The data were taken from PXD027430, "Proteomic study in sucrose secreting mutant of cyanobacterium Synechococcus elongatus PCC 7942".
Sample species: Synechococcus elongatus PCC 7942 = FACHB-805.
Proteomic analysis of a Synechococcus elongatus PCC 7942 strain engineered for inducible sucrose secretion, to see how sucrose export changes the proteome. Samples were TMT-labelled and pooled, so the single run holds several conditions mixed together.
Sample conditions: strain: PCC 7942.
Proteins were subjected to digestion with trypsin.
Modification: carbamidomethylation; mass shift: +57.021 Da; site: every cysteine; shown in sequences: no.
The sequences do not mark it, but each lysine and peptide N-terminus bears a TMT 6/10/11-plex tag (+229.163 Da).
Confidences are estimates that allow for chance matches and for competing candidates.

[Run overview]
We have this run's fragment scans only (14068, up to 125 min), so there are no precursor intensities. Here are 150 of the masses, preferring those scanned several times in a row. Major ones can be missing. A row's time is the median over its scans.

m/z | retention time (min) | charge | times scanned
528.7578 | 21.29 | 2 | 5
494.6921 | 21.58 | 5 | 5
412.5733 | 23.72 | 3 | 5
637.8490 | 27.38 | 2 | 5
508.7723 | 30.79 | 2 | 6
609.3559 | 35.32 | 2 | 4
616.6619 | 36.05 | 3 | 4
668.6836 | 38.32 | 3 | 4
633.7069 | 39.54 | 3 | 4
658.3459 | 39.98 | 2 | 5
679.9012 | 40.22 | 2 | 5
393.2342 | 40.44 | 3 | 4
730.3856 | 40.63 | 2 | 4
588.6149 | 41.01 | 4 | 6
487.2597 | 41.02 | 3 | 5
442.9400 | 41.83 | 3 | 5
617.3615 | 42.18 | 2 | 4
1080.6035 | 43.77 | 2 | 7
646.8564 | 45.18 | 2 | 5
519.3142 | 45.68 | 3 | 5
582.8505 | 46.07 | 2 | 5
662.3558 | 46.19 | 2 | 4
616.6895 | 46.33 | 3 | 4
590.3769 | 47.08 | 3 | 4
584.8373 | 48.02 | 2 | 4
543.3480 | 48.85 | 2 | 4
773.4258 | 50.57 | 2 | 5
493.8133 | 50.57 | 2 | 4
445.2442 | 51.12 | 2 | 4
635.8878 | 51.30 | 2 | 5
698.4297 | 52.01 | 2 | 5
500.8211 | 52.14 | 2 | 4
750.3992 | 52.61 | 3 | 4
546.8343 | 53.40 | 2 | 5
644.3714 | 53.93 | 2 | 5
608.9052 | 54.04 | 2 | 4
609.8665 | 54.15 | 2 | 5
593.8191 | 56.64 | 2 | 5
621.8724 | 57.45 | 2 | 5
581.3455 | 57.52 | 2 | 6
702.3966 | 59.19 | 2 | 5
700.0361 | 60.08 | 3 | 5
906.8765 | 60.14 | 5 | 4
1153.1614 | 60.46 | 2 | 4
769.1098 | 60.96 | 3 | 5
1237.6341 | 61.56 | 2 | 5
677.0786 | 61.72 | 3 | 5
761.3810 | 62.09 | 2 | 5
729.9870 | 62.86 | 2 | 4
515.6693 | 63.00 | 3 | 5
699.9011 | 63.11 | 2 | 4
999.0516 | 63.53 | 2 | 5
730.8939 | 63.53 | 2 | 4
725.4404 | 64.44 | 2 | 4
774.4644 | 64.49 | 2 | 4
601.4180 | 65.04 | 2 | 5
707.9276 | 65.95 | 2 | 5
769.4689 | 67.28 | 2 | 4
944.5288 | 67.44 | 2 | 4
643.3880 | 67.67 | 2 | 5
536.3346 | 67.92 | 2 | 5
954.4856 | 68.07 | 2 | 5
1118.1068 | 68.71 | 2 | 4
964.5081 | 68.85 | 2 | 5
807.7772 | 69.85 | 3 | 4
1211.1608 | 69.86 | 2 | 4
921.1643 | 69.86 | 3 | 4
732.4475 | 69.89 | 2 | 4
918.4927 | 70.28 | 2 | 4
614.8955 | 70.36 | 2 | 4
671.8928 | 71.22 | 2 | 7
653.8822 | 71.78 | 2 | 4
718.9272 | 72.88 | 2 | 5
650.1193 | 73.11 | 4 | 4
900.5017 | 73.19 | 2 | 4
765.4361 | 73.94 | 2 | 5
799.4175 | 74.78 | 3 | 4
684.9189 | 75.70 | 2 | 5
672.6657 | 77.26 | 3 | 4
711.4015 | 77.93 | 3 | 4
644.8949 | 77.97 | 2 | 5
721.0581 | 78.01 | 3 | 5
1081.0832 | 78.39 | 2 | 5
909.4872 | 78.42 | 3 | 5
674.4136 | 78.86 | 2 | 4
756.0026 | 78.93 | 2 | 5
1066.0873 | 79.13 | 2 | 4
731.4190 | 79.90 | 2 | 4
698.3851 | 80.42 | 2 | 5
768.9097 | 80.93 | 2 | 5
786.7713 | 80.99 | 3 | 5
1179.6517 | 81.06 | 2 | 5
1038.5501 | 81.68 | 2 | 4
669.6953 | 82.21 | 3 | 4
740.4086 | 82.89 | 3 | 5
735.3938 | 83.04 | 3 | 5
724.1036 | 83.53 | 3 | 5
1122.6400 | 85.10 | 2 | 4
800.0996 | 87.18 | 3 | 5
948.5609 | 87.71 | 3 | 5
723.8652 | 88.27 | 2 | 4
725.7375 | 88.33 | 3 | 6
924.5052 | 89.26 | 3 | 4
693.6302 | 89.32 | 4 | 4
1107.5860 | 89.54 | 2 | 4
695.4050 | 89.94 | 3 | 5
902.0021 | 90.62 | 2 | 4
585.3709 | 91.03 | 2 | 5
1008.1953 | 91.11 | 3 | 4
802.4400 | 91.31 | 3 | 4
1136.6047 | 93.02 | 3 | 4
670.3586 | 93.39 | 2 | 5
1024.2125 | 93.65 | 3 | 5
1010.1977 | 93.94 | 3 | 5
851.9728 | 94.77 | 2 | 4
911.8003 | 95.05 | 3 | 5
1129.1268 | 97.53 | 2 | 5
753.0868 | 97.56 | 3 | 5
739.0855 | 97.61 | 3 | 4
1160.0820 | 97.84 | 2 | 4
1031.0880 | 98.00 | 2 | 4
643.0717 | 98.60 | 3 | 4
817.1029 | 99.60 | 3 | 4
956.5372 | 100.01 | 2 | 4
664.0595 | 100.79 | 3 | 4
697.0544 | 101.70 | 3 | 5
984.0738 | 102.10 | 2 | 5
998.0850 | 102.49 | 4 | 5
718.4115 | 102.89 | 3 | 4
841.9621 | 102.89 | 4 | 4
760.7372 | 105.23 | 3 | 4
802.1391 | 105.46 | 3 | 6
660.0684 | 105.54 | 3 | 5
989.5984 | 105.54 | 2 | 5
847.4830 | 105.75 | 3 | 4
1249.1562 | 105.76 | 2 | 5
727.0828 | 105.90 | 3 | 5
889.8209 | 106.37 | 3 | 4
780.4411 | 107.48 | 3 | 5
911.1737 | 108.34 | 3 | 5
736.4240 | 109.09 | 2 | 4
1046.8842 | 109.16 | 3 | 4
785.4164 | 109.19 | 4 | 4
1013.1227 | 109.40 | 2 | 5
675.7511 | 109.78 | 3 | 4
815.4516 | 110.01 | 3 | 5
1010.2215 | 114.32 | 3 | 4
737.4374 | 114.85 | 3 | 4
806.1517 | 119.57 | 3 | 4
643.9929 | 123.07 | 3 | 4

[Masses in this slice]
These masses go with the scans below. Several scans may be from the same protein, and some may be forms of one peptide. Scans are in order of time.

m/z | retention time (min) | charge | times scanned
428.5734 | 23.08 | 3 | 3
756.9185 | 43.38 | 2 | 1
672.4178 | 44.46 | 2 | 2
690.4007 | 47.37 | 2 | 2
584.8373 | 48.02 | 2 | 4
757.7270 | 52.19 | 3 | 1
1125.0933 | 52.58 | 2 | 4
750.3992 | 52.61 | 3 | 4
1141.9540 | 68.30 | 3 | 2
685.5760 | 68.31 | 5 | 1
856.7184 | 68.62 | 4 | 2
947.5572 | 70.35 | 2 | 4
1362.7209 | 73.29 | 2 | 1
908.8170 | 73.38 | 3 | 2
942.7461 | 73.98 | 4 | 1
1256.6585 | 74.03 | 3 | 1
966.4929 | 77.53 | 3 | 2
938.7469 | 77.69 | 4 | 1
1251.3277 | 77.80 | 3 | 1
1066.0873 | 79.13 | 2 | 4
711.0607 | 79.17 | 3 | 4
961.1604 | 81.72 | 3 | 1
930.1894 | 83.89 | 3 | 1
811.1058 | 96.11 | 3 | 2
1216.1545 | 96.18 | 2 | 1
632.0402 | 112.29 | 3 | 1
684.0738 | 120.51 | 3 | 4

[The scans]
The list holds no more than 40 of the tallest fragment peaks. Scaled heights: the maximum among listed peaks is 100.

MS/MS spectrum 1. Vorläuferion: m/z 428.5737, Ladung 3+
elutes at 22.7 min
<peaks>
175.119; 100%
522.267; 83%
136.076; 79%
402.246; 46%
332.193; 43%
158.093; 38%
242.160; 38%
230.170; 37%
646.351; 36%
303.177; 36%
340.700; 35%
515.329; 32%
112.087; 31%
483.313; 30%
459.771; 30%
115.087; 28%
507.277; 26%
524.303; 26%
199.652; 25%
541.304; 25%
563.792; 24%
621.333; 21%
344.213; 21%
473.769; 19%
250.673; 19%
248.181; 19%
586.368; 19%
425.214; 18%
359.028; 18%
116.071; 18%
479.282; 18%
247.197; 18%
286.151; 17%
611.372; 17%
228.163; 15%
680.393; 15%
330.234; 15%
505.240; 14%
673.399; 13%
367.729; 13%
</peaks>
Proposed sequence: GGYRVPSYR
Estimated probability: 0.99
Protein: Photosystem II extrinsic protein O (psbO, P11472)
Peak labels:
112.087 immonium R-NH3
136.076 immonium Y
158.093 y1-NH3
175.119 y1
230.170 tag ion
332.193 b4++
344.213 b2
425.214 y3
473.769 b7++
479.282 a3
505.240 y4-NH3
507.277 b3
522.267 y4
621.333 y5
646.351 b4-NH3

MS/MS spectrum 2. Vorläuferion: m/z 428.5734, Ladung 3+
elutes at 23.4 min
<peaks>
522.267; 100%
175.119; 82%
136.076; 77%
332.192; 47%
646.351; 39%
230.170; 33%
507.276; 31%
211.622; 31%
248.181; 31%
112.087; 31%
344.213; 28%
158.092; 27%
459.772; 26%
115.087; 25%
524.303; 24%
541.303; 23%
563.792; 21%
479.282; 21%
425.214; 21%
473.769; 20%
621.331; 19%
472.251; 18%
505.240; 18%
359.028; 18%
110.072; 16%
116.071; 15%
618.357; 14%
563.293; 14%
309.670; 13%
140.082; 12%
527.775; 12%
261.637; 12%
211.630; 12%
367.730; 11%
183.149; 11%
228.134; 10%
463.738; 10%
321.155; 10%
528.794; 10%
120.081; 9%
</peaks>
Same precursor as scan 1. The peaks in common include scan 1's b2, b3, b4++, b7++, y1, y3, y4 and y5.
Proposed sequence: GGYRVPSYR
Estimated probability: 0.99
Protein: Photosystem II extrinsic protein O (psbO, P11472)
Peak labels:
112.087 immonium R-NH3
136.076 immonium Y
158.092 y1-NH3
175.119 y1
230.170 tag ion
261.637 y4++
321.155 y2-NH3
332.192 b4++
344.213 b2
425.214 y3
473.769 b7++
479.282 a3
505.240 y4-NH3
507.276 b3
522.267 y4
621.331 y5
646.351 b4-NH3

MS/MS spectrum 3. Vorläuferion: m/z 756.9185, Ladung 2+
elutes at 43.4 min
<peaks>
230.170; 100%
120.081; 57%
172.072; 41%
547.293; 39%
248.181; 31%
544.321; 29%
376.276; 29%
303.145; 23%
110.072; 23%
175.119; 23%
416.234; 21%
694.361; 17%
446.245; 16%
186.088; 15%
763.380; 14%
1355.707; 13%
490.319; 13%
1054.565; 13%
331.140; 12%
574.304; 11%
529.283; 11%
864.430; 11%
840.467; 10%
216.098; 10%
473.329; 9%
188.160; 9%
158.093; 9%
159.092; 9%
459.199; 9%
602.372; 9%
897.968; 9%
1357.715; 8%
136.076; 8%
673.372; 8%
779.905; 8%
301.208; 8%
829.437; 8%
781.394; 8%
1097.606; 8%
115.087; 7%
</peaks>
Proposed sequence: ADGTVSFTEK
Estimated probability: 0.99
Protein: Photosystem II extrinsic protein O (psbO, P11472)
Peak labels:
120.081 immonium F
230.170 tag ion
301.208 b1
376.276 y1
416.234 b2
574.304 b4
673.372 b5
840.467 y5
1097.606 y8

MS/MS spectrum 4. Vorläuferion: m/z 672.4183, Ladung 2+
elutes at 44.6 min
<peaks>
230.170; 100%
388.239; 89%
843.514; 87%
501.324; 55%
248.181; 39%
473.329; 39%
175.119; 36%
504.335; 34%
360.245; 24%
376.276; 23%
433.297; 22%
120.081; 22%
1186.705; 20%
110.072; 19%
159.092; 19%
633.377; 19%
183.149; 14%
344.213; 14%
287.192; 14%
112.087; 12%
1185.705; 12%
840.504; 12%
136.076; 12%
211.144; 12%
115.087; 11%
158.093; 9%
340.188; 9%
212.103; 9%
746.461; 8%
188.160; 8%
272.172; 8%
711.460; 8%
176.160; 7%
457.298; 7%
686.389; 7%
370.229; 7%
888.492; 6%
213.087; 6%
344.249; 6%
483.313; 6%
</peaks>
Proposed sequence: GTIPLEAGK
Estimated probability: 0.99
Protein: Photosystem II extrinsic protein O (psbO, P11472)
Peak labels:
183.149 internal IP-CO
211.144 internal IP
230.170 tag ion
287.192 b1
340.188 internal PLE
360.245 a2
370.229 b2-H2O
376.276 y1
388.239 b2
433.297 y2
473.329 a3
483.313 b3-H2O
501.324 b3
504.335 y3
633.377 y4
711.460 b5
746.461 y5
840.504 b6
843.514 y6

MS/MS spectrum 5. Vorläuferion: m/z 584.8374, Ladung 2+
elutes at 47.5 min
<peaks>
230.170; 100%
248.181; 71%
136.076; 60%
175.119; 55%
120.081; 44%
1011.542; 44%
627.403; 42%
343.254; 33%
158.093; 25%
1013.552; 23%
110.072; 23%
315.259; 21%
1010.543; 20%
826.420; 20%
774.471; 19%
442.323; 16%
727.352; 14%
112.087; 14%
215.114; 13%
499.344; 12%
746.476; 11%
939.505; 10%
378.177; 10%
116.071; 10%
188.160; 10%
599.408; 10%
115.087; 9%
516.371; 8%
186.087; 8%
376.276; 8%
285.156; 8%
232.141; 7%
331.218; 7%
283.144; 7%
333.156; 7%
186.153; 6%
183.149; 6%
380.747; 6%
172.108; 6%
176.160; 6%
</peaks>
Proposed sequence: LVGQFYGR
Estimated probability: 0.99
Protein: Photosystem II extrinsic protein O (psbO, P11472)
Peak labels:
112.087 immonium R-NH3
120.081 immonium F
136.076 immonium Y
158.093 y1-NH3
175.119 y1
186.087 internal GQ
215.114 y2-NH3
230.170 tag ion
232.141 y2
285.156 internal VGQ
315.259 a1
333.156 internal GQF
343.254 b1
378.177 y3-NH3
442.323 b2
499.344 b3
599.408 a4
627.403 b4
727.352 y6
746.476 a5
774.471 b5
826.420 y7

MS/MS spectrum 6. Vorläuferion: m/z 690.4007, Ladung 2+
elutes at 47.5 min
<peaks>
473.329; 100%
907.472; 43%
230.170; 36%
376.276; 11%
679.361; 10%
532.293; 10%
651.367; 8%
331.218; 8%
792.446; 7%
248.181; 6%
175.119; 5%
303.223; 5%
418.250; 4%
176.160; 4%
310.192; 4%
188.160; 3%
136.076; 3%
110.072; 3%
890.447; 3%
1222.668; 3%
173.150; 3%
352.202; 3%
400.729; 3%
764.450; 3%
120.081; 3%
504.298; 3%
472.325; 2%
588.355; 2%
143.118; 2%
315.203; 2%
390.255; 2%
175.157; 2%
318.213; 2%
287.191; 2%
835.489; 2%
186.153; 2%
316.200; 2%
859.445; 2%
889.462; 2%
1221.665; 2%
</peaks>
Proposed sequence: TSNFLDPK
Estimated probability: 0.99
Protein: Photosystem II extrinsic protein O (psbO, P11472)
Peak labels:
120.081 immonium F
230.170 tag ion
303.223 a1
331.218 b1
376.276 y1
390.255 a2
418.250 b2
473.329 y2
504.298 a3
532.293 b3
588.355 y3
651.367 a4
679.361 b4
764.450 a5
792.446 b5
889.462 b6-H2O
890.447 b6-NH3
907.472 b6

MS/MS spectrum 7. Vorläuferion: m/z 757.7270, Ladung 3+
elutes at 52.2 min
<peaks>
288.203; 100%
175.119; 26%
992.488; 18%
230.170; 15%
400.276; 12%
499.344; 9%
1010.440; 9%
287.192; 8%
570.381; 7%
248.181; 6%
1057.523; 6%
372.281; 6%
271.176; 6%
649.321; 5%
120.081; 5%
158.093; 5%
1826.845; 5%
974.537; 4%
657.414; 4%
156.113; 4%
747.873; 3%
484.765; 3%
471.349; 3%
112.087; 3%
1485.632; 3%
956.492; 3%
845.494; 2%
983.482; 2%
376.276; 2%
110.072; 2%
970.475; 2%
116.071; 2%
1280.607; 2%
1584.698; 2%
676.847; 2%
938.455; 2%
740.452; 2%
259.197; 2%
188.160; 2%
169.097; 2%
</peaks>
Proposed sequence: none found

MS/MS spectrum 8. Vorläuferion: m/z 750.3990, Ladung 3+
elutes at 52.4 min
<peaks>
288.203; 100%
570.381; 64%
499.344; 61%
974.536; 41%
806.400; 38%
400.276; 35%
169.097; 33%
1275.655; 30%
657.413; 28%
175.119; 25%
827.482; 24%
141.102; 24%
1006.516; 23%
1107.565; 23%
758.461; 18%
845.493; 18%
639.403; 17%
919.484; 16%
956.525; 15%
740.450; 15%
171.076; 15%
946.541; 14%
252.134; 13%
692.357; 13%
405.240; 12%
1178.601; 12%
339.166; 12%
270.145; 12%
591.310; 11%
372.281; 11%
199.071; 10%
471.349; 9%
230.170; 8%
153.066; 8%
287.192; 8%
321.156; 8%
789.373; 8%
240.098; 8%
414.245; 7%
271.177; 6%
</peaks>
Proposed sequence: GLVASTSEPATSINTSTDLR
Estimated probability: 0.99
Protein: Photosystem II extrinsic protein O (psbO, P11472)
Peak labels:
141.102 internal PA-CO
169.097 internal PA
175.119 y1
230.170 tag ion
252.134 internal PAT-H2O
270.145 internal PAT
271.177 y2-NH3
287.192 b1
288.203 y2
372.281 a2
400.276 b2
471.349 a3
499.344 b3
570.381 b4
591.310 y5
639.403 b5-H2O
657.413 b5
692.357 y6
740.450 b6-H2O
758.461 b6
789.373 y7-NH3
806.400 y7
827.482 b7-H2O
845.493 b7
919.484 y8
946.541 a8
956.525 b8-H2O
974.536 b8
1006.516 y9
1107.565 y10
1178.601 y11
1275.655 y12

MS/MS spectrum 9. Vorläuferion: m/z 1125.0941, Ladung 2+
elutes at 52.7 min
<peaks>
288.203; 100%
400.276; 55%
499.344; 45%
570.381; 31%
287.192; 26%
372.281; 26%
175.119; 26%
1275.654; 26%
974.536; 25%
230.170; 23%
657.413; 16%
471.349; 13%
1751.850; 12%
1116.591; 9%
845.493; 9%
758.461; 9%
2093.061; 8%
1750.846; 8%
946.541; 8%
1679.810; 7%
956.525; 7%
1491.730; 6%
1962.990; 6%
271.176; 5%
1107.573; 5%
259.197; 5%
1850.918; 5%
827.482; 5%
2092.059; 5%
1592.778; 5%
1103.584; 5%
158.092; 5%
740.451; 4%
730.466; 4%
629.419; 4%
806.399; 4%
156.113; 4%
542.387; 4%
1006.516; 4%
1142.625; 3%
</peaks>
Same neutral mass as scan 8, in a different charge state and at about the same time. Recurring here: scan 8's b7, b8, y1, y2, y7, y9, y10 and y12.
Proposed sequence: GLVASTSEPATSINTSTDLR
Estimated probability: 0.99
Protein: Photosystem II extrinsic protein O (psbO, P11472)
Peak labels:
158.092 y1-NH3
175.119 y1
230.170 tag ion
259.197 a1
271.176 y2-NH3
287.192 b1
288.203 y2
372.281 a2
400.276 b2
471.349 a3
499.344 b3
542.387 a4
570.381 b4
629.419 a5
657.413 b5
730.466 a6
740.451 b6-H2O
758.461 b6
806.399 y7
827.482 b7-H2O
845.493 b7
946.541 a8
956.525 b8-H2O
974.536 b8
1006.516 y9
1107.573 y10
1116.591 precursor-NH3++
1142.625 b10
1275.654 y12
1491.730 y14
1592.778 y15
1679.810 y16
1750.846 y17
1751.850 y17 iso1
1962.990 y19

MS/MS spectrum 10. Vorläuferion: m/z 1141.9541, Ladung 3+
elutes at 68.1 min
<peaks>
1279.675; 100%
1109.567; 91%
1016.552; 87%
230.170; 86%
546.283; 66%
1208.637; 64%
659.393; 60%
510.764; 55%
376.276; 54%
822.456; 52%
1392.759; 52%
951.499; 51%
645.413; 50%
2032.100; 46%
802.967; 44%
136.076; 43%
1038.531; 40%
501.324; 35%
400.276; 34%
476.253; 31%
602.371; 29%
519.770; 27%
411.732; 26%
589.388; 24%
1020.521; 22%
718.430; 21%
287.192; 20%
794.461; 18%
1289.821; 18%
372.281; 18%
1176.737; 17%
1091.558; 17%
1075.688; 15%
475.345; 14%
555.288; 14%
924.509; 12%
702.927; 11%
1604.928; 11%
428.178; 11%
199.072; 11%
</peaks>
Proposed sequence: GLTTGYESAVAIPSAGDAEDLTKENVK
Estimated probability: 0.99
Protein: Photosystem II extrinsic protein O (psbO, P11472)
Peak labels:
136.076 immonium Y
230.170 tag ion
287.192 b1
372.281 a2
376.276 y1
400.276 b2
428.178 internal PSAGD
475.345 y2
501.324 b3
589.388 y3
602.371 b4
645.413 y7++
659.393 b5
702.927 y8++
718.430 y4
794.461 y10-NH3++
802.967 y10++
822.456 b6
924.509 y13++
951.499 b7
1016.552 y15++
1020.521 b8-H2O
1038.531 b8
1075.688 y5
1091.558 b9-H2O
1109.567 b9
1176.737 y6
1208.637 b10
1279.675 b11
1289.821 y7
1392.759 b12
1604.928 y10
2032.100 y15

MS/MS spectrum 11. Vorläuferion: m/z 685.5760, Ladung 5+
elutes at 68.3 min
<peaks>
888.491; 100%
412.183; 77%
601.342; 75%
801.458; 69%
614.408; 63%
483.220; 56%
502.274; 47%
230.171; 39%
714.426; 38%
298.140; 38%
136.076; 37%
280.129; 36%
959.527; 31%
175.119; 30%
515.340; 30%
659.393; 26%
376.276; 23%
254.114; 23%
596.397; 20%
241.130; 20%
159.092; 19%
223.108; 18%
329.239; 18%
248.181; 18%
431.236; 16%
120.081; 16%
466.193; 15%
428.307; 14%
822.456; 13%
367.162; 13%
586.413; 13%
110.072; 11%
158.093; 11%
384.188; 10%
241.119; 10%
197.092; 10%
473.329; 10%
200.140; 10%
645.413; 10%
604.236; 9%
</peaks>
Same neutral mass as scan 10, at another charge and at about the same time. Recurring here: scan 10's b5, b6, y1 and y7++.
Proposed sequence: GLTTGYESAVAIPSAGDAEDLTKENVK
Estimated probability: 0.60
Protein: Photosystem II extrinsic protein O (psbO, P11472), if the peptide is right
Peak labels:
136.076 immonium Y
230.171 tag ion
376.276 y1
473.329 a3
645.413 y7++
659.393 b5
822.456 b6
959.527 y14-NH3++

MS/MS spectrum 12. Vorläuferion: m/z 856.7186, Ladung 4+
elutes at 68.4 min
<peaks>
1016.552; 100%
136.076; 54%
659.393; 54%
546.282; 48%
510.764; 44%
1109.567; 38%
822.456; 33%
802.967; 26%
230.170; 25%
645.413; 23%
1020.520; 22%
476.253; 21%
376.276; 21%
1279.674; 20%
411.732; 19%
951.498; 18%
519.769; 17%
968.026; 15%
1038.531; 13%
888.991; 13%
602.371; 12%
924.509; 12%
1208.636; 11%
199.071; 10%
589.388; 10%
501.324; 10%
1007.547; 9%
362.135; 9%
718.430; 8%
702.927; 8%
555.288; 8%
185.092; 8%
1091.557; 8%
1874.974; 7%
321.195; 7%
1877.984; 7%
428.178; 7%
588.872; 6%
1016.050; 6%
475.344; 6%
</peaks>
The same neutral mass as scan 10, at another charge and at about the same time. Recurring here: scan 10's y2, y3, y4, y7++, y8++, y10++, y13++ and y15++.
Proposed sequence: GLTTGYESAVAIPSAGDAEDLTKENVK
Estimated probability: 0.99
Protein: Photosystem II extrinsic protein O (psbO, P11472)
Peak labels:
136.076 immonium Y
185.092 internal PS
230.170 tag ion
376.276 y1
428.178 internal PSAGD
475.344 y2
501.324 b3
588.872 y6++
589.388 y3
602.371 b4
645.413 y7++
659.393 b5
702.927 y8++
718.430 y4
802.967 y10++
822.456 b6
888.991 y12++
924.509 y13++
951.498 b7
968.026 y14++
1007.547 y15-H2O++
1016.552 y15++
1020.520 b8-H2O
1038.531 b8
1091.557 b9-H2O
1109.567 b9
1208.636 b10
1279.674 b11

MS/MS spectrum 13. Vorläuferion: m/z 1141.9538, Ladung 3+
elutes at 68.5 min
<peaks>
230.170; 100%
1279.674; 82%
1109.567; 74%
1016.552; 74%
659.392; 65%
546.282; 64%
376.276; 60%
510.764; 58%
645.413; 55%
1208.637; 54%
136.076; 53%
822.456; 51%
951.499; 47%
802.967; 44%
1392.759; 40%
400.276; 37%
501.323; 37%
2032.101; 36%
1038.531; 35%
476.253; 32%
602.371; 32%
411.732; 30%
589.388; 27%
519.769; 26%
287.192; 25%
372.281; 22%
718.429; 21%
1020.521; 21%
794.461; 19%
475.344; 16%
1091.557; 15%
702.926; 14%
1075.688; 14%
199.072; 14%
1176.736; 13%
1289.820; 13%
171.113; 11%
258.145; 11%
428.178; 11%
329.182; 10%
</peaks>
The same precursor as scan 10 and at about the same time. Recurring here: scan 10's y5, y6, y7, y7++, y8++, y10++, y15 and y15++.
Proposed sequence: GLTTGYESAVAIPSAGDAEDLTKENVK
Estimated probability: 0.99
Protein: Photosystem II extrinsic protein O (psbO, P11472)
Peak labels:
136.076 immonium Y
171.113 internal AV
230.170 tag ion
258.145 internal SAV
287.192 b1
329.182 internal SAVA
372.281 a2
376.276 y1
400.276 b2
428.178 internal PSAGD
475.344 y2
501.323 b3
589.388 y3
602.371 b4
645.413 y7++
659.392 b5
702.926 y8++
718.429 y4
794.461 y10-NH3++
802.967 y10++
822.456 b6
951.499 b7
1016.552 y15++
1020.521 b8-H2O
1038.531 b8
1075.688 y5
1091.557 b9-H2O
1109.567 b9
1176.736 y6
1208.637 b10
1279.674 b11
1289.820 y7
1392.759 b12
2032.101 y15

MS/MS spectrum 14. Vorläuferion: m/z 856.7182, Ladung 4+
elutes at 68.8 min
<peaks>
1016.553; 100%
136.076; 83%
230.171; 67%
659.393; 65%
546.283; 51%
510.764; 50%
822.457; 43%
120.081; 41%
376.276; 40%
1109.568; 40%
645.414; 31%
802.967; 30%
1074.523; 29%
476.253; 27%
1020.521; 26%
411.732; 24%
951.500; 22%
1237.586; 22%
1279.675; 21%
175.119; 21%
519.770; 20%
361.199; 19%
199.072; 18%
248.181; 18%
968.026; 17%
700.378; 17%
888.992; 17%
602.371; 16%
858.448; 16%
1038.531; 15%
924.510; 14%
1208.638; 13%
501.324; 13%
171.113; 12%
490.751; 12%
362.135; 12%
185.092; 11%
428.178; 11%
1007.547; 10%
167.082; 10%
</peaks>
The same precursor as scan 12 and at about the same time. The peaks in common include that scan's b11, y1, y7++, y10++, y12++, y13++, y14++ and y15++.
Proposed sequence: GLTTGYESAVAIPSAGDAEDLTKENVK
Estimated probability: 0.99
Protein: Photosystem II extrinsic protein O (psbO, P11472)
Peak labels:
136.076 immonium Y
167.082 internal PS-H2O
171.113 internal AV
185.092 internal PS
230.171 tag ion
376.276 y1
428.178 internal PSAGD
501.324 b3
602.371 b4
645.414 y7++
659.393 b5
802.967 y10++
822.457 b6
888.992 y12++
924.510 y13++
951.500 b7
968.026 y14++
1007.547 y15-H2O++
1016.553 y15++
1020.521 b8-H2O
1038.531 b8
1109.568 b9
1208.638 b10
1279.675 b11

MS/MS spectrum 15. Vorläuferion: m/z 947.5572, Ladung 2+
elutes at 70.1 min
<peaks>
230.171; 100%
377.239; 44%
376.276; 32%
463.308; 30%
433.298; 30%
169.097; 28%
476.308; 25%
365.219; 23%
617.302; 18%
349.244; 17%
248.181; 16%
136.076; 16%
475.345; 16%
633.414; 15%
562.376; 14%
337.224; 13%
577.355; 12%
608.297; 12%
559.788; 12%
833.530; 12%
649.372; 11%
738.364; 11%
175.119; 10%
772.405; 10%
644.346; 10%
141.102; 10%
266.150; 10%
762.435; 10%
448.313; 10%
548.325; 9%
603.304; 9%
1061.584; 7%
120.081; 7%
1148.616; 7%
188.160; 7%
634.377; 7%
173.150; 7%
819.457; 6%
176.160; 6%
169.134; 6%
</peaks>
Proposed sequence: FVTGQGEISLAVSK
Estimated probability: 0.99
Protein: Photosystem II extrinsic protein O (psbO, P11472)
Peak labels:
120.081 immonium F
230.171 tag ion
349.244 a1
376.276 y1
377.239 b1
448.313 a2
463.308 y2
476.308 b2
562.376 y3
577.355 b3
633.414 y4
634.377 b4
762.435 b5
819.457 b6
833.530 y6
1061.584 b8
1148.616 b9

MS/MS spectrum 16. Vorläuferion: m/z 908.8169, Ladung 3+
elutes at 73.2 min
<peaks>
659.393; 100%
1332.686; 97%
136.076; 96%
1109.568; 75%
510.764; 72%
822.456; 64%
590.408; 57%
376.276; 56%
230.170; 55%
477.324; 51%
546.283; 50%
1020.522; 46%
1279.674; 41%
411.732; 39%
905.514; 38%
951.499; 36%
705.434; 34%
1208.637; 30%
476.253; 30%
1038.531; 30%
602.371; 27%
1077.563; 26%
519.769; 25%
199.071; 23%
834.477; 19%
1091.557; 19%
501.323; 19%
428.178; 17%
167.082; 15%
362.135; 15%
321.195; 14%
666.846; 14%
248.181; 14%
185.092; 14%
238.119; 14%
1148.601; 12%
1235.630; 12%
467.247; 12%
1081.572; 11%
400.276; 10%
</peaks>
Compared with scan 13, the neutral mass is about 699.41 Da lighter. The peaks in common include scan 13's b5, b6, b7, b8, b9, b10, b11 and y1. Shifted by that mass, divided by the ion's charge: scan 13's y6 to 477.324 (y2 here), y7 to 590.408 (y3 here), y15 to 1332.686 (y11 here), y15++ to 666.846 (y11++ here).
Proposed sequence: GLTTGYESAVAIPSAGDAEDLTK
Estimated probability: 0.99
Protein: Photosystem II extrinsic protein O (psbO, P11472)
Peak labels:
136.076 immonium Y
167.082 internal PS-H2O
185.092 internal PS
230.170 tag ion
376.276 y1
400.276 b2
428.178 internal PSAGD
477.324 y2
501.323 b3
590.408 y3
602.371 b4
659.393 b5
666.846 y11++
705.434 y4
822.456 b6
834.477 y5
905.514 y6
951.499 b7
1038.531 b8
1077.563 y8
1081.572 a9
1091.557 b9-H2O
1109.568 b9
1148.601 y9
1208.637 b10
1235.630 y10
1279.674 b11
1332.686 y11

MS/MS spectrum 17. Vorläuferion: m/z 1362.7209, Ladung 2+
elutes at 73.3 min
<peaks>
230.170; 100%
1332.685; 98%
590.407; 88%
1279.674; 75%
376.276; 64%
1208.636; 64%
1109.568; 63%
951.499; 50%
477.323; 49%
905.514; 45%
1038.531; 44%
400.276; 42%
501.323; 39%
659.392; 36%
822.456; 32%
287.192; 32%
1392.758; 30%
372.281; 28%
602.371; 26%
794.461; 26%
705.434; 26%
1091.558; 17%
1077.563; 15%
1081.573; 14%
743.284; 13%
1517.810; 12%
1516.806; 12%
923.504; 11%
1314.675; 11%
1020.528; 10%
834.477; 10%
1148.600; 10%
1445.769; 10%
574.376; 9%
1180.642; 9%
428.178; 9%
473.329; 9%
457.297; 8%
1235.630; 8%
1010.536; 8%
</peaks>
Same neutral mass as scan 16, at another charge and at about the same time. Recurring here: scan 16's y3, y4, y5, y6, y8, y9, y10 and y11.
Proposed sequence: GLTTGYESAVAIPSAGDAEDLTK
Estimated probability: 0.99
Protein: Photosystem II extrinsic protein O (psbO, P11472)
Peak labels:
230.170 tag ion
287.192 b1
372.281 a2
376.276 y1
400.276 b2
428.178 internal PSAGD
473.329 a3
477.323 y2
501.323 b3
574.376 a4
590.407 y3
602.371 b4
659.392 b5
705.434 y4
794.461 a6
822.456 b6
834.477 y5
905.514 y6
923.504 a7
951.499 b7
1010.536 a8
1038.531 b8
1077.563 y8
1081.573 a9
1091.558 b9-H2O
1109.568 b9
1148.600 y9
1180.642 a10
1208.636 b10
1235.630 y10
1279.674 b11
1314.675 y11-H2O
1332.685 y11
1392.758 b12
1445.769 y12
1516.806 y13
1517.810 y13 iso1

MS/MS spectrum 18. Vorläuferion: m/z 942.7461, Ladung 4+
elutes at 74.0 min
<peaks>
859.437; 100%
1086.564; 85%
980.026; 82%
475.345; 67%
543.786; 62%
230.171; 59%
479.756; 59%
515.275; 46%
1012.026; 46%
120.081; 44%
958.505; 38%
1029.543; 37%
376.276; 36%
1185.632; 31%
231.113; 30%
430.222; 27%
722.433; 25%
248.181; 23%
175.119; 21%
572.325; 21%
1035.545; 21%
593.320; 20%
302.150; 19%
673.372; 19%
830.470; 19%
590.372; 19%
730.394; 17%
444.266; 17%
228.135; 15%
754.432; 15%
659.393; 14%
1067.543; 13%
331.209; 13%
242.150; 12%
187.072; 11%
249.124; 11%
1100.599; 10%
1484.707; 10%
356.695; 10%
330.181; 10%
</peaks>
Proposed sequence: VDGATGEVAGVFTAIQPSDTDM(+15.99)GGKEAVDVK
Estimated probability: 0.90
Protein: Photosystem II extrinsic protein O (psbO, P11472)
Peak labels:
120.081 immonium F
187.072 internal GE
228.135 internal VAG
230.171 tag ion
231.113 internal FT-H2O
242.150 internal IQ
249.124 internal FT
376.276 y1
444.266 b2
475.345 y2
572.325 b4
590.372 y3
673.372 b5
722.433 y10-CH4SO++
730.394 b6
754.432 y10++
859.437 b7
958.505 b8
980.026 y15-CH4SO++
1012.026 y15++
1029.543 b9
1067.543 y16-NH3++
1086.564 b10
1185.632 b11

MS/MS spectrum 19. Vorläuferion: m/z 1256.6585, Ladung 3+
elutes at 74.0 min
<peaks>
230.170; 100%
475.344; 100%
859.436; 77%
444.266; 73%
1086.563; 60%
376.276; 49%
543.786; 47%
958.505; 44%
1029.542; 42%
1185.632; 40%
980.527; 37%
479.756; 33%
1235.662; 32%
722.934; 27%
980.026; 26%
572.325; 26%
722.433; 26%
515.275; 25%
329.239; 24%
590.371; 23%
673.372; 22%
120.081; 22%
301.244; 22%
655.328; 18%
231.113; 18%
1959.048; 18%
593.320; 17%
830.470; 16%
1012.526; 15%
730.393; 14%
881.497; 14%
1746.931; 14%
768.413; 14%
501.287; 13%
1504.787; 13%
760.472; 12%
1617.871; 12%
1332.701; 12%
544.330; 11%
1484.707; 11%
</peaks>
The same neutral mass as scan 18, at another charge and at about the same time. The peaks in common include that scan's b7, b8, b9, b10, b11, y1, y2 and y3.
Proposed sequence: VDGATGEVAGVFTAIQPSDTDM(+15.99)GGKEAVDVK
Estimated probability: 0.99
Protein: Photosystem II extrinsic protein O (psbO, P11472)
Peak labels:
120.081 immonium F
230.170 tag ion
301.244 a1
329.239 b1
376.276 y1
444.266 b2
475.344 y2
501.287 b3
544.330 a4
572.325 b4
590.371 y3
673.372 b5
730.393 b6
760.472 y5
859.436 b7
958.505 b8
1029.542 b9
1086.563 b10
1185.632 b11
1332.701 b12
1504.787 b14
1617.871 b15
1959.048 y15-CH4SO

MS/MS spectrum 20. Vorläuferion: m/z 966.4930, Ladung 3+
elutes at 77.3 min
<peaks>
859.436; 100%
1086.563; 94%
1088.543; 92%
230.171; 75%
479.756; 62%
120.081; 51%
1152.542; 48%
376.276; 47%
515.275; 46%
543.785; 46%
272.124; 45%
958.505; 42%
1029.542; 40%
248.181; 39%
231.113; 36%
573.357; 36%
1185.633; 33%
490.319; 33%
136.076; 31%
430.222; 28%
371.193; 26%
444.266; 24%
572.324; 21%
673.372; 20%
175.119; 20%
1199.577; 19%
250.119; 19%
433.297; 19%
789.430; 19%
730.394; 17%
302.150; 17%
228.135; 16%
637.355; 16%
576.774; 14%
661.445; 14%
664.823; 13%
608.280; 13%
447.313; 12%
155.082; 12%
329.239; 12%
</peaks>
Compared with scan 19, the neutral mass is about 870.50 Da lighter. Recurring here: scan 19's b5, b6, b7, b8, b9, b10, b11 and y1.
Proposed sequence: VDGATGEVAGVFTAIQPSDTDM(+15.99)GGK
Estimated probability: 0.99
Protein: Photosystem II extrinsic protein O (psbO, P11472)
Peak labels:
120.081 immonium F
228.135 internal VAG
230.171 tag ion
329.239 b1
376.276 y1
433.297 y2
444.266 b2
490.319 y3
572.324 b4
573.357 y4-CH4SO
576.774 y9++
637.355 y4
673.372 b5
730.394 b6
789.430 y6-CH4SO
859.436 b7
958.505 b8
1029.542 b9
1086.563 b10
1088.543 y9-CH4SO
1152.542 y9
1185.633 b11

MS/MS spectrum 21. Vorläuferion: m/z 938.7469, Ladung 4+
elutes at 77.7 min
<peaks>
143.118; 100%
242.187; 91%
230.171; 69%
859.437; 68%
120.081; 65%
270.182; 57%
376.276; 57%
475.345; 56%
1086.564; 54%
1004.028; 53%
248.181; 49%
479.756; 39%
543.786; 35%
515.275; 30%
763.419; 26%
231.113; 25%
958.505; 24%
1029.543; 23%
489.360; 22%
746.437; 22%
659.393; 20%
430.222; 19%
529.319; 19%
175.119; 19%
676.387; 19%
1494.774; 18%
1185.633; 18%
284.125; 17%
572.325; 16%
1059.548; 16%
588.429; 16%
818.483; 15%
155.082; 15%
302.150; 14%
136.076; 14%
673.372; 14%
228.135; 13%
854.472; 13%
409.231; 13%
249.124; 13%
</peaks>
Compared with scan 19, this peptide measures about 16.00 Da lighter. The peaks in common include scan 19's b5, b7, b8, b9, b10, b11, y1 and y2.
Proposed sequence: VDGATGEVAGVFTAIQPSDTDMGGKEAVDVK
Estimated probability: 0.90
Protein: Photosystem II extrinsic protein O (psbO, P11472)
Peak labels:
120.081 immonium F
228.135 internal VAG
230.171 tag ion
376.276 y1
475.345 y2
572.325 b4
673.372 b5
746.437 y10++
854.472 y12++
859.437 b7
958.505 b8
1004.028 y15++
1029.543 b9
1059.548 y16-NH3++
1086.564 b10
1185.633 b11

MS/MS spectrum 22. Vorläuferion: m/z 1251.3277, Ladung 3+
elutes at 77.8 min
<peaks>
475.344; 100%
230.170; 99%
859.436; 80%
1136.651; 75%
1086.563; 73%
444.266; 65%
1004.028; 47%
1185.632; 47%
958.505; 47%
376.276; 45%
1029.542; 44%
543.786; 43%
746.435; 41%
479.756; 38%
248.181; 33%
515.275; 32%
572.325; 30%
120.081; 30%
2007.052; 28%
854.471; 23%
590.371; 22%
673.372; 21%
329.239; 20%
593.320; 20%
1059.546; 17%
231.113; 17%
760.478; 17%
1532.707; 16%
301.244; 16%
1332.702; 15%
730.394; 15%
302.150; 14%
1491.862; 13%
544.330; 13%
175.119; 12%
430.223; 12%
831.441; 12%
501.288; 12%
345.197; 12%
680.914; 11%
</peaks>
Same neutral mass as scan 21, at another charge and at about the same time. Shared peaks include scan 21's b9, b10, b11, y1, y2, y10++, y12++ and y15++.
Proposed sequence: VDGATGEVAGVFTAIQPSDTDMGGKEAVDVK
Estimated probability: 0.99
Protein: Photosystem II extrinsic protein O (psbO, P11472)
Peak labels:
120.081 immonium F
230.170 tag ion
301.244 a1
329.239 b1
376.276 y1
444.266 b2
475.344 y2
501.288 b3
544.330 a4
572.325 b4
590.371 y3
673.372 b5
680.914 y9++
730.394 b6
746.435 y10++
760.478 y5
831.441 a7
854.471 y12++
859.436 b7
958.505 b8
1004.028 y15++
1029.542 b9
1059.546 y16-NH3++
1086.563 b10
1185.632 b11
1332.702 b12
1491.862 y10
2007.052 y15

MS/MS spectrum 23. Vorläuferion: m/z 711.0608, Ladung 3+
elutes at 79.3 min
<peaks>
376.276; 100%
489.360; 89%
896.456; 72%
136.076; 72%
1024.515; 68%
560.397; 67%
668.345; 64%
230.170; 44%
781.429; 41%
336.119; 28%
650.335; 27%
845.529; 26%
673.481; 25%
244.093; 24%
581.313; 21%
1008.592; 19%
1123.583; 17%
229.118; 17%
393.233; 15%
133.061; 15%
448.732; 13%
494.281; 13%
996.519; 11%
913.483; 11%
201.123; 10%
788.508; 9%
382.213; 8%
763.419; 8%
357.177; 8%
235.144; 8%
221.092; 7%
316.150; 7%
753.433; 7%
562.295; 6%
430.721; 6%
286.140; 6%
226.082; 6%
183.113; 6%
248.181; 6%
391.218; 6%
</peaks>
Proposed sequence: YTSSLDQVYGDLALK
Estimated probability: 0.99
Protein: Photosystem II extrinsic protein O (psbO, P11472)
Peak labels:
136.076 immonium Y
183.113 internal SL-H2O
201.123 internal SL
221.092 internal YG
229.118 internal LD
230.170 tag ion
244.093 internal DQ
286.140 internal GDL
316.150 internal SLD
336.119 internal YGD
357.177 internal LDQ
376.276 y1
393.233 b1
489.360 y2
494.281 b2
560.397 y3
581.313 b3
650.335 b4-H2O
668.345 b4
673.481 y4
753.433 a5
763.419 b5-H2O
781.429 b5
788.508 y5
845.529 y6
896.456 b6
996.519 a7
1008.592 y7
1024.515 b7
1123.583 b8

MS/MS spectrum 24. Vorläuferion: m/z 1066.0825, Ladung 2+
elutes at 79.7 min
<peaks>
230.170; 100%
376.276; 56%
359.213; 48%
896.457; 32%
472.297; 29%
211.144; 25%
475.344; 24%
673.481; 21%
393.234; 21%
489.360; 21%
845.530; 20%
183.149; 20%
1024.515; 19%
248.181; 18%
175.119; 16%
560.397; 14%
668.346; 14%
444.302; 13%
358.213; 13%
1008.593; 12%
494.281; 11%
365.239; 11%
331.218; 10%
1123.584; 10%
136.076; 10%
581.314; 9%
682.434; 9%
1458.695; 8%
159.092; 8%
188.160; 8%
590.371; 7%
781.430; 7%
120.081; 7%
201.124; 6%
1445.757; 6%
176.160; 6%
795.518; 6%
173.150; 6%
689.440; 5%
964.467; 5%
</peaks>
The same neutral mass as scan 23, in a different charge state and at about the same time. Shared peaks include scan 23's b7, b8, y1, y2, y3, y4, y6 and y7.
Proposed sequence: YTSSLDQVYGDLALK
Estimated probability: 0.90
Protein: Photosystem II extrinsic protein O (psbO, P11472)
Peak labels:
136.076 immonium Y
201.124 internal SL
230.170 tag ion
365.239 a1
376.276 y1
393.234 b1
489.360 y2
494.281 b2
560.397 y3
581.314 b3
668.346 b4
673.481 y4
781.430 b5
845.530 y6
896.457 b6
1008.593 y7
1024.515 b7
1123.584 b8
1458.695 b11

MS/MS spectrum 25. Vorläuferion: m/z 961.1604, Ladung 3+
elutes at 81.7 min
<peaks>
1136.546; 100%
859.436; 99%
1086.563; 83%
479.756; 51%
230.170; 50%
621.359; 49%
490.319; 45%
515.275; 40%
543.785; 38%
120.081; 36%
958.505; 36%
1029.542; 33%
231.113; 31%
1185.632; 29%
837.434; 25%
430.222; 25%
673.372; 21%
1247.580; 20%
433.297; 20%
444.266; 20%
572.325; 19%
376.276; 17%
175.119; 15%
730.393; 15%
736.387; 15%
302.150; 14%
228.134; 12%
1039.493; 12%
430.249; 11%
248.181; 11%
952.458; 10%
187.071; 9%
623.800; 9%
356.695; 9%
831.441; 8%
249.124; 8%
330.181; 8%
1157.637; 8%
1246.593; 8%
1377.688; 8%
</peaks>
Compared with scan 20, the neutral mass is about 16.00 Da lighter. The peaks in common include that scan's b7, b8, b9, b10, b11, y1, y2 and y3. Shifted by that mass: scan 20's y4 to 621.359, y9 to 1136.546.
Proposed sequence: VDGATGEVAGVFTAIQPSDTDMGGK
Estimated probability: 0.99
Protein: Photosystem II extrinsic protein O (psbO, P11472)
Peak labels:
120.081 immonium F
187.071 internal GE
228.134 internal VAG
230.170 tag ion
231.113 internal FT-H2O
249.124 internal FT
376.276 y1
433.297 y2
444.266 b2
490.319 y3
572.325 b4
621.359 y4
623.800 y10-H2O++
673.372 b5
730.393 b6
736.387 y5
831.441 a7
837.434 y6
859.436 b7
952.458 y7
958.505 b8
1029.542 b9
1039.493 y8
1086.563 b10
1136.546 y9
1157.637 a11
1185.632 b11
1246.593 y10-H2O
1247.580 y10-NH3
1377.688 y11

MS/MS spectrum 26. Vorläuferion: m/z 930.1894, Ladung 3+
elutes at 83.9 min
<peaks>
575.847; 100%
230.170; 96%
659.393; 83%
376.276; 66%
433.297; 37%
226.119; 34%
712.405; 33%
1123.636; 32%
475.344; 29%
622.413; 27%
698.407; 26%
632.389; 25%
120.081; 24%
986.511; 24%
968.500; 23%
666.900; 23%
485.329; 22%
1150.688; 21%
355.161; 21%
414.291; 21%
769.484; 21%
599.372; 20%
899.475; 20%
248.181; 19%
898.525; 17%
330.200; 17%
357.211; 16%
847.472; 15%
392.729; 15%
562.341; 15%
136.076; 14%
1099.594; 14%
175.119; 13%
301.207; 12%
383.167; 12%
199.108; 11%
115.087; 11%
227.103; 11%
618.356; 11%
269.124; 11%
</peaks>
Proposed sequence: KYALTDLCLEPQEFFVK
Estimated probability: 0.99
Protein: Photosystem II extrinsic protein O (psbO, P11472)
Peak labels:
120.081 immonium F
136.076 immonium Y
230.170 tag ion
355.161 internal EPQ
376.276 y1
475.344 y2
575.847 b6++
622.413 y3
632.389 b7++
712.405 b8++
769.484 y4
898.525 y5
1123.636 y7
1150.688 b6
Likely co-fragmented peptide: ALANNADSLVNGAANAVYSKFPYTTSTPGNNFASTPEGK, charge 5, m/z 930.28; its peaks: b2 414.291, y2 433.297, b3 485.329, y3 562.341, b4 599.372, y4 659.393, y6 847.472, b7 899.475, b8 986.511, b9 1099.594

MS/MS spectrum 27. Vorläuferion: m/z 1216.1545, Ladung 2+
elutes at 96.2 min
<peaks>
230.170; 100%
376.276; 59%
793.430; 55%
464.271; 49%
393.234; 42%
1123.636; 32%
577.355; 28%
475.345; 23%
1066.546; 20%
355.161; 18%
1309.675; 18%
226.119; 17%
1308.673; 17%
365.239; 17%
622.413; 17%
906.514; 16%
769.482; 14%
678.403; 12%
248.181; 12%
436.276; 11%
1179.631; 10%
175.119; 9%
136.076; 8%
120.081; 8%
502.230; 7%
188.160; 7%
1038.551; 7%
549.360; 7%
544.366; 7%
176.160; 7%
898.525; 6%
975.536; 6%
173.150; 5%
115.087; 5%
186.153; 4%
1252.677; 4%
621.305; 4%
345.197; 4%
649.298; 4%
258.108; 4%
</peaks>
Relative to scan 26, this peptide measures about 357.25 Da lighter. Shared peaks include that scan's y1, y2, y3, y4, y5 and y7. Shifted by that mass: scan 26's b6 to 793.430 (b5 here).
Proposed sequence: YALTDLCLEPQEFFVK
Estimated probability: 0.99
Protein: Photosystem II extrinsic protein O (psbO, P11472)
Peak labels:
120.081 immonium F
136.076 immonium Y
226.119 internal PQ
230.170 tag ion
258.108 internal QE
355.161 internal EPQ
365.239 a1
376.276 y1
393.234 b1
436.276 a2
464.271 b2
475.345 y2
502.230 internal DLCL
549.360 a3
577.355 b3
622.413 y3
649.298 internal PQEFF
678.403 b4
769.482 y4
793.430 b5
898.525 y5
906.514 b6
1038.551 a7
1066.546 b7
1123.636 y7
1179.631 b8
1252.677 y8
1308.673 b9
1309.675 b9 iso1

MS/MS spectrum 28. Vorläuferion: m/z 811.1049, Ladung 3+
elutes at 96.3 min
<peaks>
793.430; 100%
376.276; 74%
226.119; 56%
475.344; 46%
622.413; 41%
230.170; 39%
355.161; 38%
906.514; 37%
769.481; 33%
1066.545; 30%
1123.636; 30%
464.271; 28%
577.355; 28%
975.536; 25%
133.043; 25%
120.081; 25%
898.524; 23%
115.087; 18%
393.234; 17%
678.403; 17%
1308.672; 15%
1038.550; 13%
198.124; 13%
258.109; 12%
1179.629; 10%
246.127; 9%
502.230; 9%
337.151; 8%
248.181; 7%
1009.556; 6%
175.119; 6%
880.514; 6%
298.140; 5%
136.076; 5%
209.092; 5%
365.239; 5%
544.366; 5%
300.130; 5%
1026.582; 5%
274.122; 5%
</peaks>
The same neutral mass as scan 27, at another charge and at about the same time. Recurring here: that scan's b8, b9, y1, y2, y3, y4, y5 and y7.
Proposed sequence: YALTDLCLEPQEFFVK
Estimated probability: 0.99
Protein: Photosystem II extrinsic protein O (psbO, P11472)
Peak labels:
120.081 immonium F
133.043 immonium C(cam)
136.076 immonium Y
198.124 internal PQ-CO
226.119 internal PQ
230.170 tag ion
246.127 internal LC-CO
258.109 internal QE
274.122 internal LC
337.151 internal EPQ-H2O
355.161 internal EPQ
365.239 a1
376.276 y1
393.234 b1
464.271 b2
475.344 y2
502.230 internal DLCL
577.355 b3
622.413 y3
678.403 b4
769.481 y4
793.430 b5
880.514 y5-H2O
898.524 y5
906.514 b6
1009.556 y6-NH3
1026.582 y6
1038.550 a7
1066.545 b7
1123.636 y7
1179.629 b8
1308.672 b9

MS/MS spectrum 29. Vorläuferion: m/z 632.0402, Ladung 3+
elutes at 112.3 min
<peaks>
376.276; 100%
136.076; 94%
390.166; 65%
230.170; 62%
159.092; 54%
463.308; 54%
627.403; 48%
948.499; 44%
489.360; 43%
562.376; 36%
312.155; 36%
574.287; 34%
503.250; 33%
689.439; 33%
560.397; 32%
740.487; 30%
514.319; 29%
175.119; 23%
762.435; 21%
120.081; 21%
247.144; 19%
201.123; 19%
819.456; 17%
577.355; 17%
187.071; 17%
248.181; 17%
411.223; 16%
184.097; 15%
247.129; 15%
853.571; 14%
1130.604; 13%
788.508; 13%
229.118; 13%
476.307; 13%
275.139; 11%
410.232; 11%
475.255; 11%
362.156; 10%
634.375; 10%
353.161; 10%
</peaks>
The same neutral mass as scan 15, at another charge, but 42 min later. Shared peaks include scan 15's b2, b3, b4, b5, b6, y1, y2 and y3.
Proposed sequence: FVTGQGEISLAVSK
Estimated probability: 0.99
Protein: Photosystem II extrinsic protein O (psbO, P11472)
Peak labels:
120.081 immonium F
230.170 tag ion
376.276 y1
463.308 y2
476.307 b2
562.376 y3
577.355 b3
634.375 b4
762.435 b5
819.456 b6
948.499 b7
1130.604 b9-H2O

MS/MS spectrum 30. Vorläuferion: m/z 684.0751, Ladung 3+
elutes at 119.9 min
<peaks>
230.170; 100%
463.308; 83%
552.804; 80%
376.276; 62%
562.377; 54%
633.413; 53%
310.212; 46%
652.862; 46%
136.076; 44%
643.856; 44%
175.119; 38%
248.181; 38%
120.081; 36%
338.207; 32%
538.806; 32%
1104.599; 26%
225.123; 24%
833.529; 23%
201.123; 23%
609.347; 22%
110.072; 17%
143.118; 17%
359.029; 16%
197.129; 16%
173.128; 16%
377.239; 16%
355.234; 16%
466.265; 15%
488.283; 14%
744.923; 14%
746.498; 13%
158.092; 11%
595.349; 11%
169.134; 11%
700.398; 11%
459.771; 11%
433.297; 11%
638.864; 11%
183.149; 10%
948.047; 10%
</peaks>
Compared with scan 15, this peptide measures about 156.10 Da heavier. Shared peaks include scan 15's y1, y2, y3, y4 and y6.
Proposed sequence: RFVTGQGEISLAVSK
Estimated probability: 0.99
Protein: Photosystem II extrinsic protein O (psbO, P11472)
Peak labels:
120.081 immonium F
173.128 internal VT-CO
201.123 internal VT
230.170 tag ion
376.276 y1
459.771 b6++
463.308 y2
488.283 b7++
552.804 b8++
562.377 y3
609.347 b9++
633.413 y4
643.856 b10-H2O++
652.862 b10++
700.398 b11-H2O++
744.923 b12++
746.498 y5
833.529 y6
1104.599 b8

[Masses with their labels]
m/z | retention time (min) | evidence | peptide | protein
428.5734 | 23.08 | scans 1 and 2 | GGYRVPSYR | psbO
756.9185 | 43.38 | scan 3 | ADGTVSFTEK | psbO
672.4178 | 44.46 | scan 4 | GTIPLEAGK | psbO
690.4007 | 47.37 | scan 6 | TSNFLDPK | psbO
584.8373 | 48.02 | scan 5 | LVGQFYGR | psbO
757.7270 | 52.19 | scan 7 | unlabelled | -
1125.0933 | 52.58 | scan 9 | GLVASTSEPATSINTSTDLR | psbO
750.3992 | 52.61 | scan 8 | GLVASTSEPATSINTSTDLR | psbO
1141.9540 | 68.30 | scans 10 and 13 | GLTTGYESAVAIPSAGDAEDLTKENVK | psbO
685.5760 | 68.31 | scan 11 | GLTTGYESAVAIPSAGDAEDLTKENVK (uncertain) | psbO, if the peptide is right
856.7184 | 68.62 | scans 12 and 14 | GLTTGYESAVAIPSAGDAEDLTKENVK | psbO
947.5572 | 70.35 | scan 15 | FVTGQGEISLAVSK | psbO
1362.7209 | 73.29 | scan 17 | GLTTGYESAVAIPSAGDAEDLTK | psbO
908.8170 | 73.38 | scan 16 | GLTTGYESAVAIPSAGDAEDLTK | psbO
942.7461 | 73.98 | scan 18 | VDGATGEVAGVFTAIQPSDTDM(+15.99)GGKEAVDVK | psbO
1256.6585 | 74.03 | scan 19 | VDGATGEVAGVFTAIQPSDTDM(+15.99)GGKEAVDVK | psbO
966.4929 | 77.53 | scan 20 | VDGATGEVAGVFTAIQPSDTDM(+15.99)GGK | psbO
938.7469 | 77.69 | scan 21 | VDGATGEVAGVFTAIQPSDTDMGGKEAVDVK | psbO
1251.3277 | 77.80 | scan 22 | VDGATGEVAGVFTAIQPSDTDMGGKEAVDVK | psbO
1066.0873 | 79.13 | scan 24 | YTSSLDQVYGDLALK | psbO
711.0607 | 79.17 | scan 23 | YTSSLDQVYGDLALK | psbO
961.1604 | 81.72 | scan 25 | VDGATGEVAGVFTAIQPSDTDMGGK | psbO
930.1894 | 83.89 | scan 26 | KYALTDLCLEPQEFFVK | psbO
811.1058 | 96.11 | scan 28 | YALTDLCLEPQEFFVK | psbO
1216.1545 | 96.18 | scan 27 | YALTDLCLEPQEFFVK | psbO
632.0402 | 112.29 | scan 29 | FVTGQGEISLAVSK | psbO
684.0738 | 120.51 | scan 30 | RFVTGQGEISLAVSK | psbO

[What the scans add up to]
- Scans 1, 2, 3, 4, 5, 6, 8, 9, 10, 12, 13, 14, 15, 16, 17, 18, 19, 20, 21, 22, 23, 24, 25, 26, 27, 28, 29 and 30: 15 peptides of Photosystem II extrinsic protein O (psbO, P11472). These scans cover residues 56-81, 102-126, 152-188 and 191-271 of its 277 residues. Scan 11 may belong here too.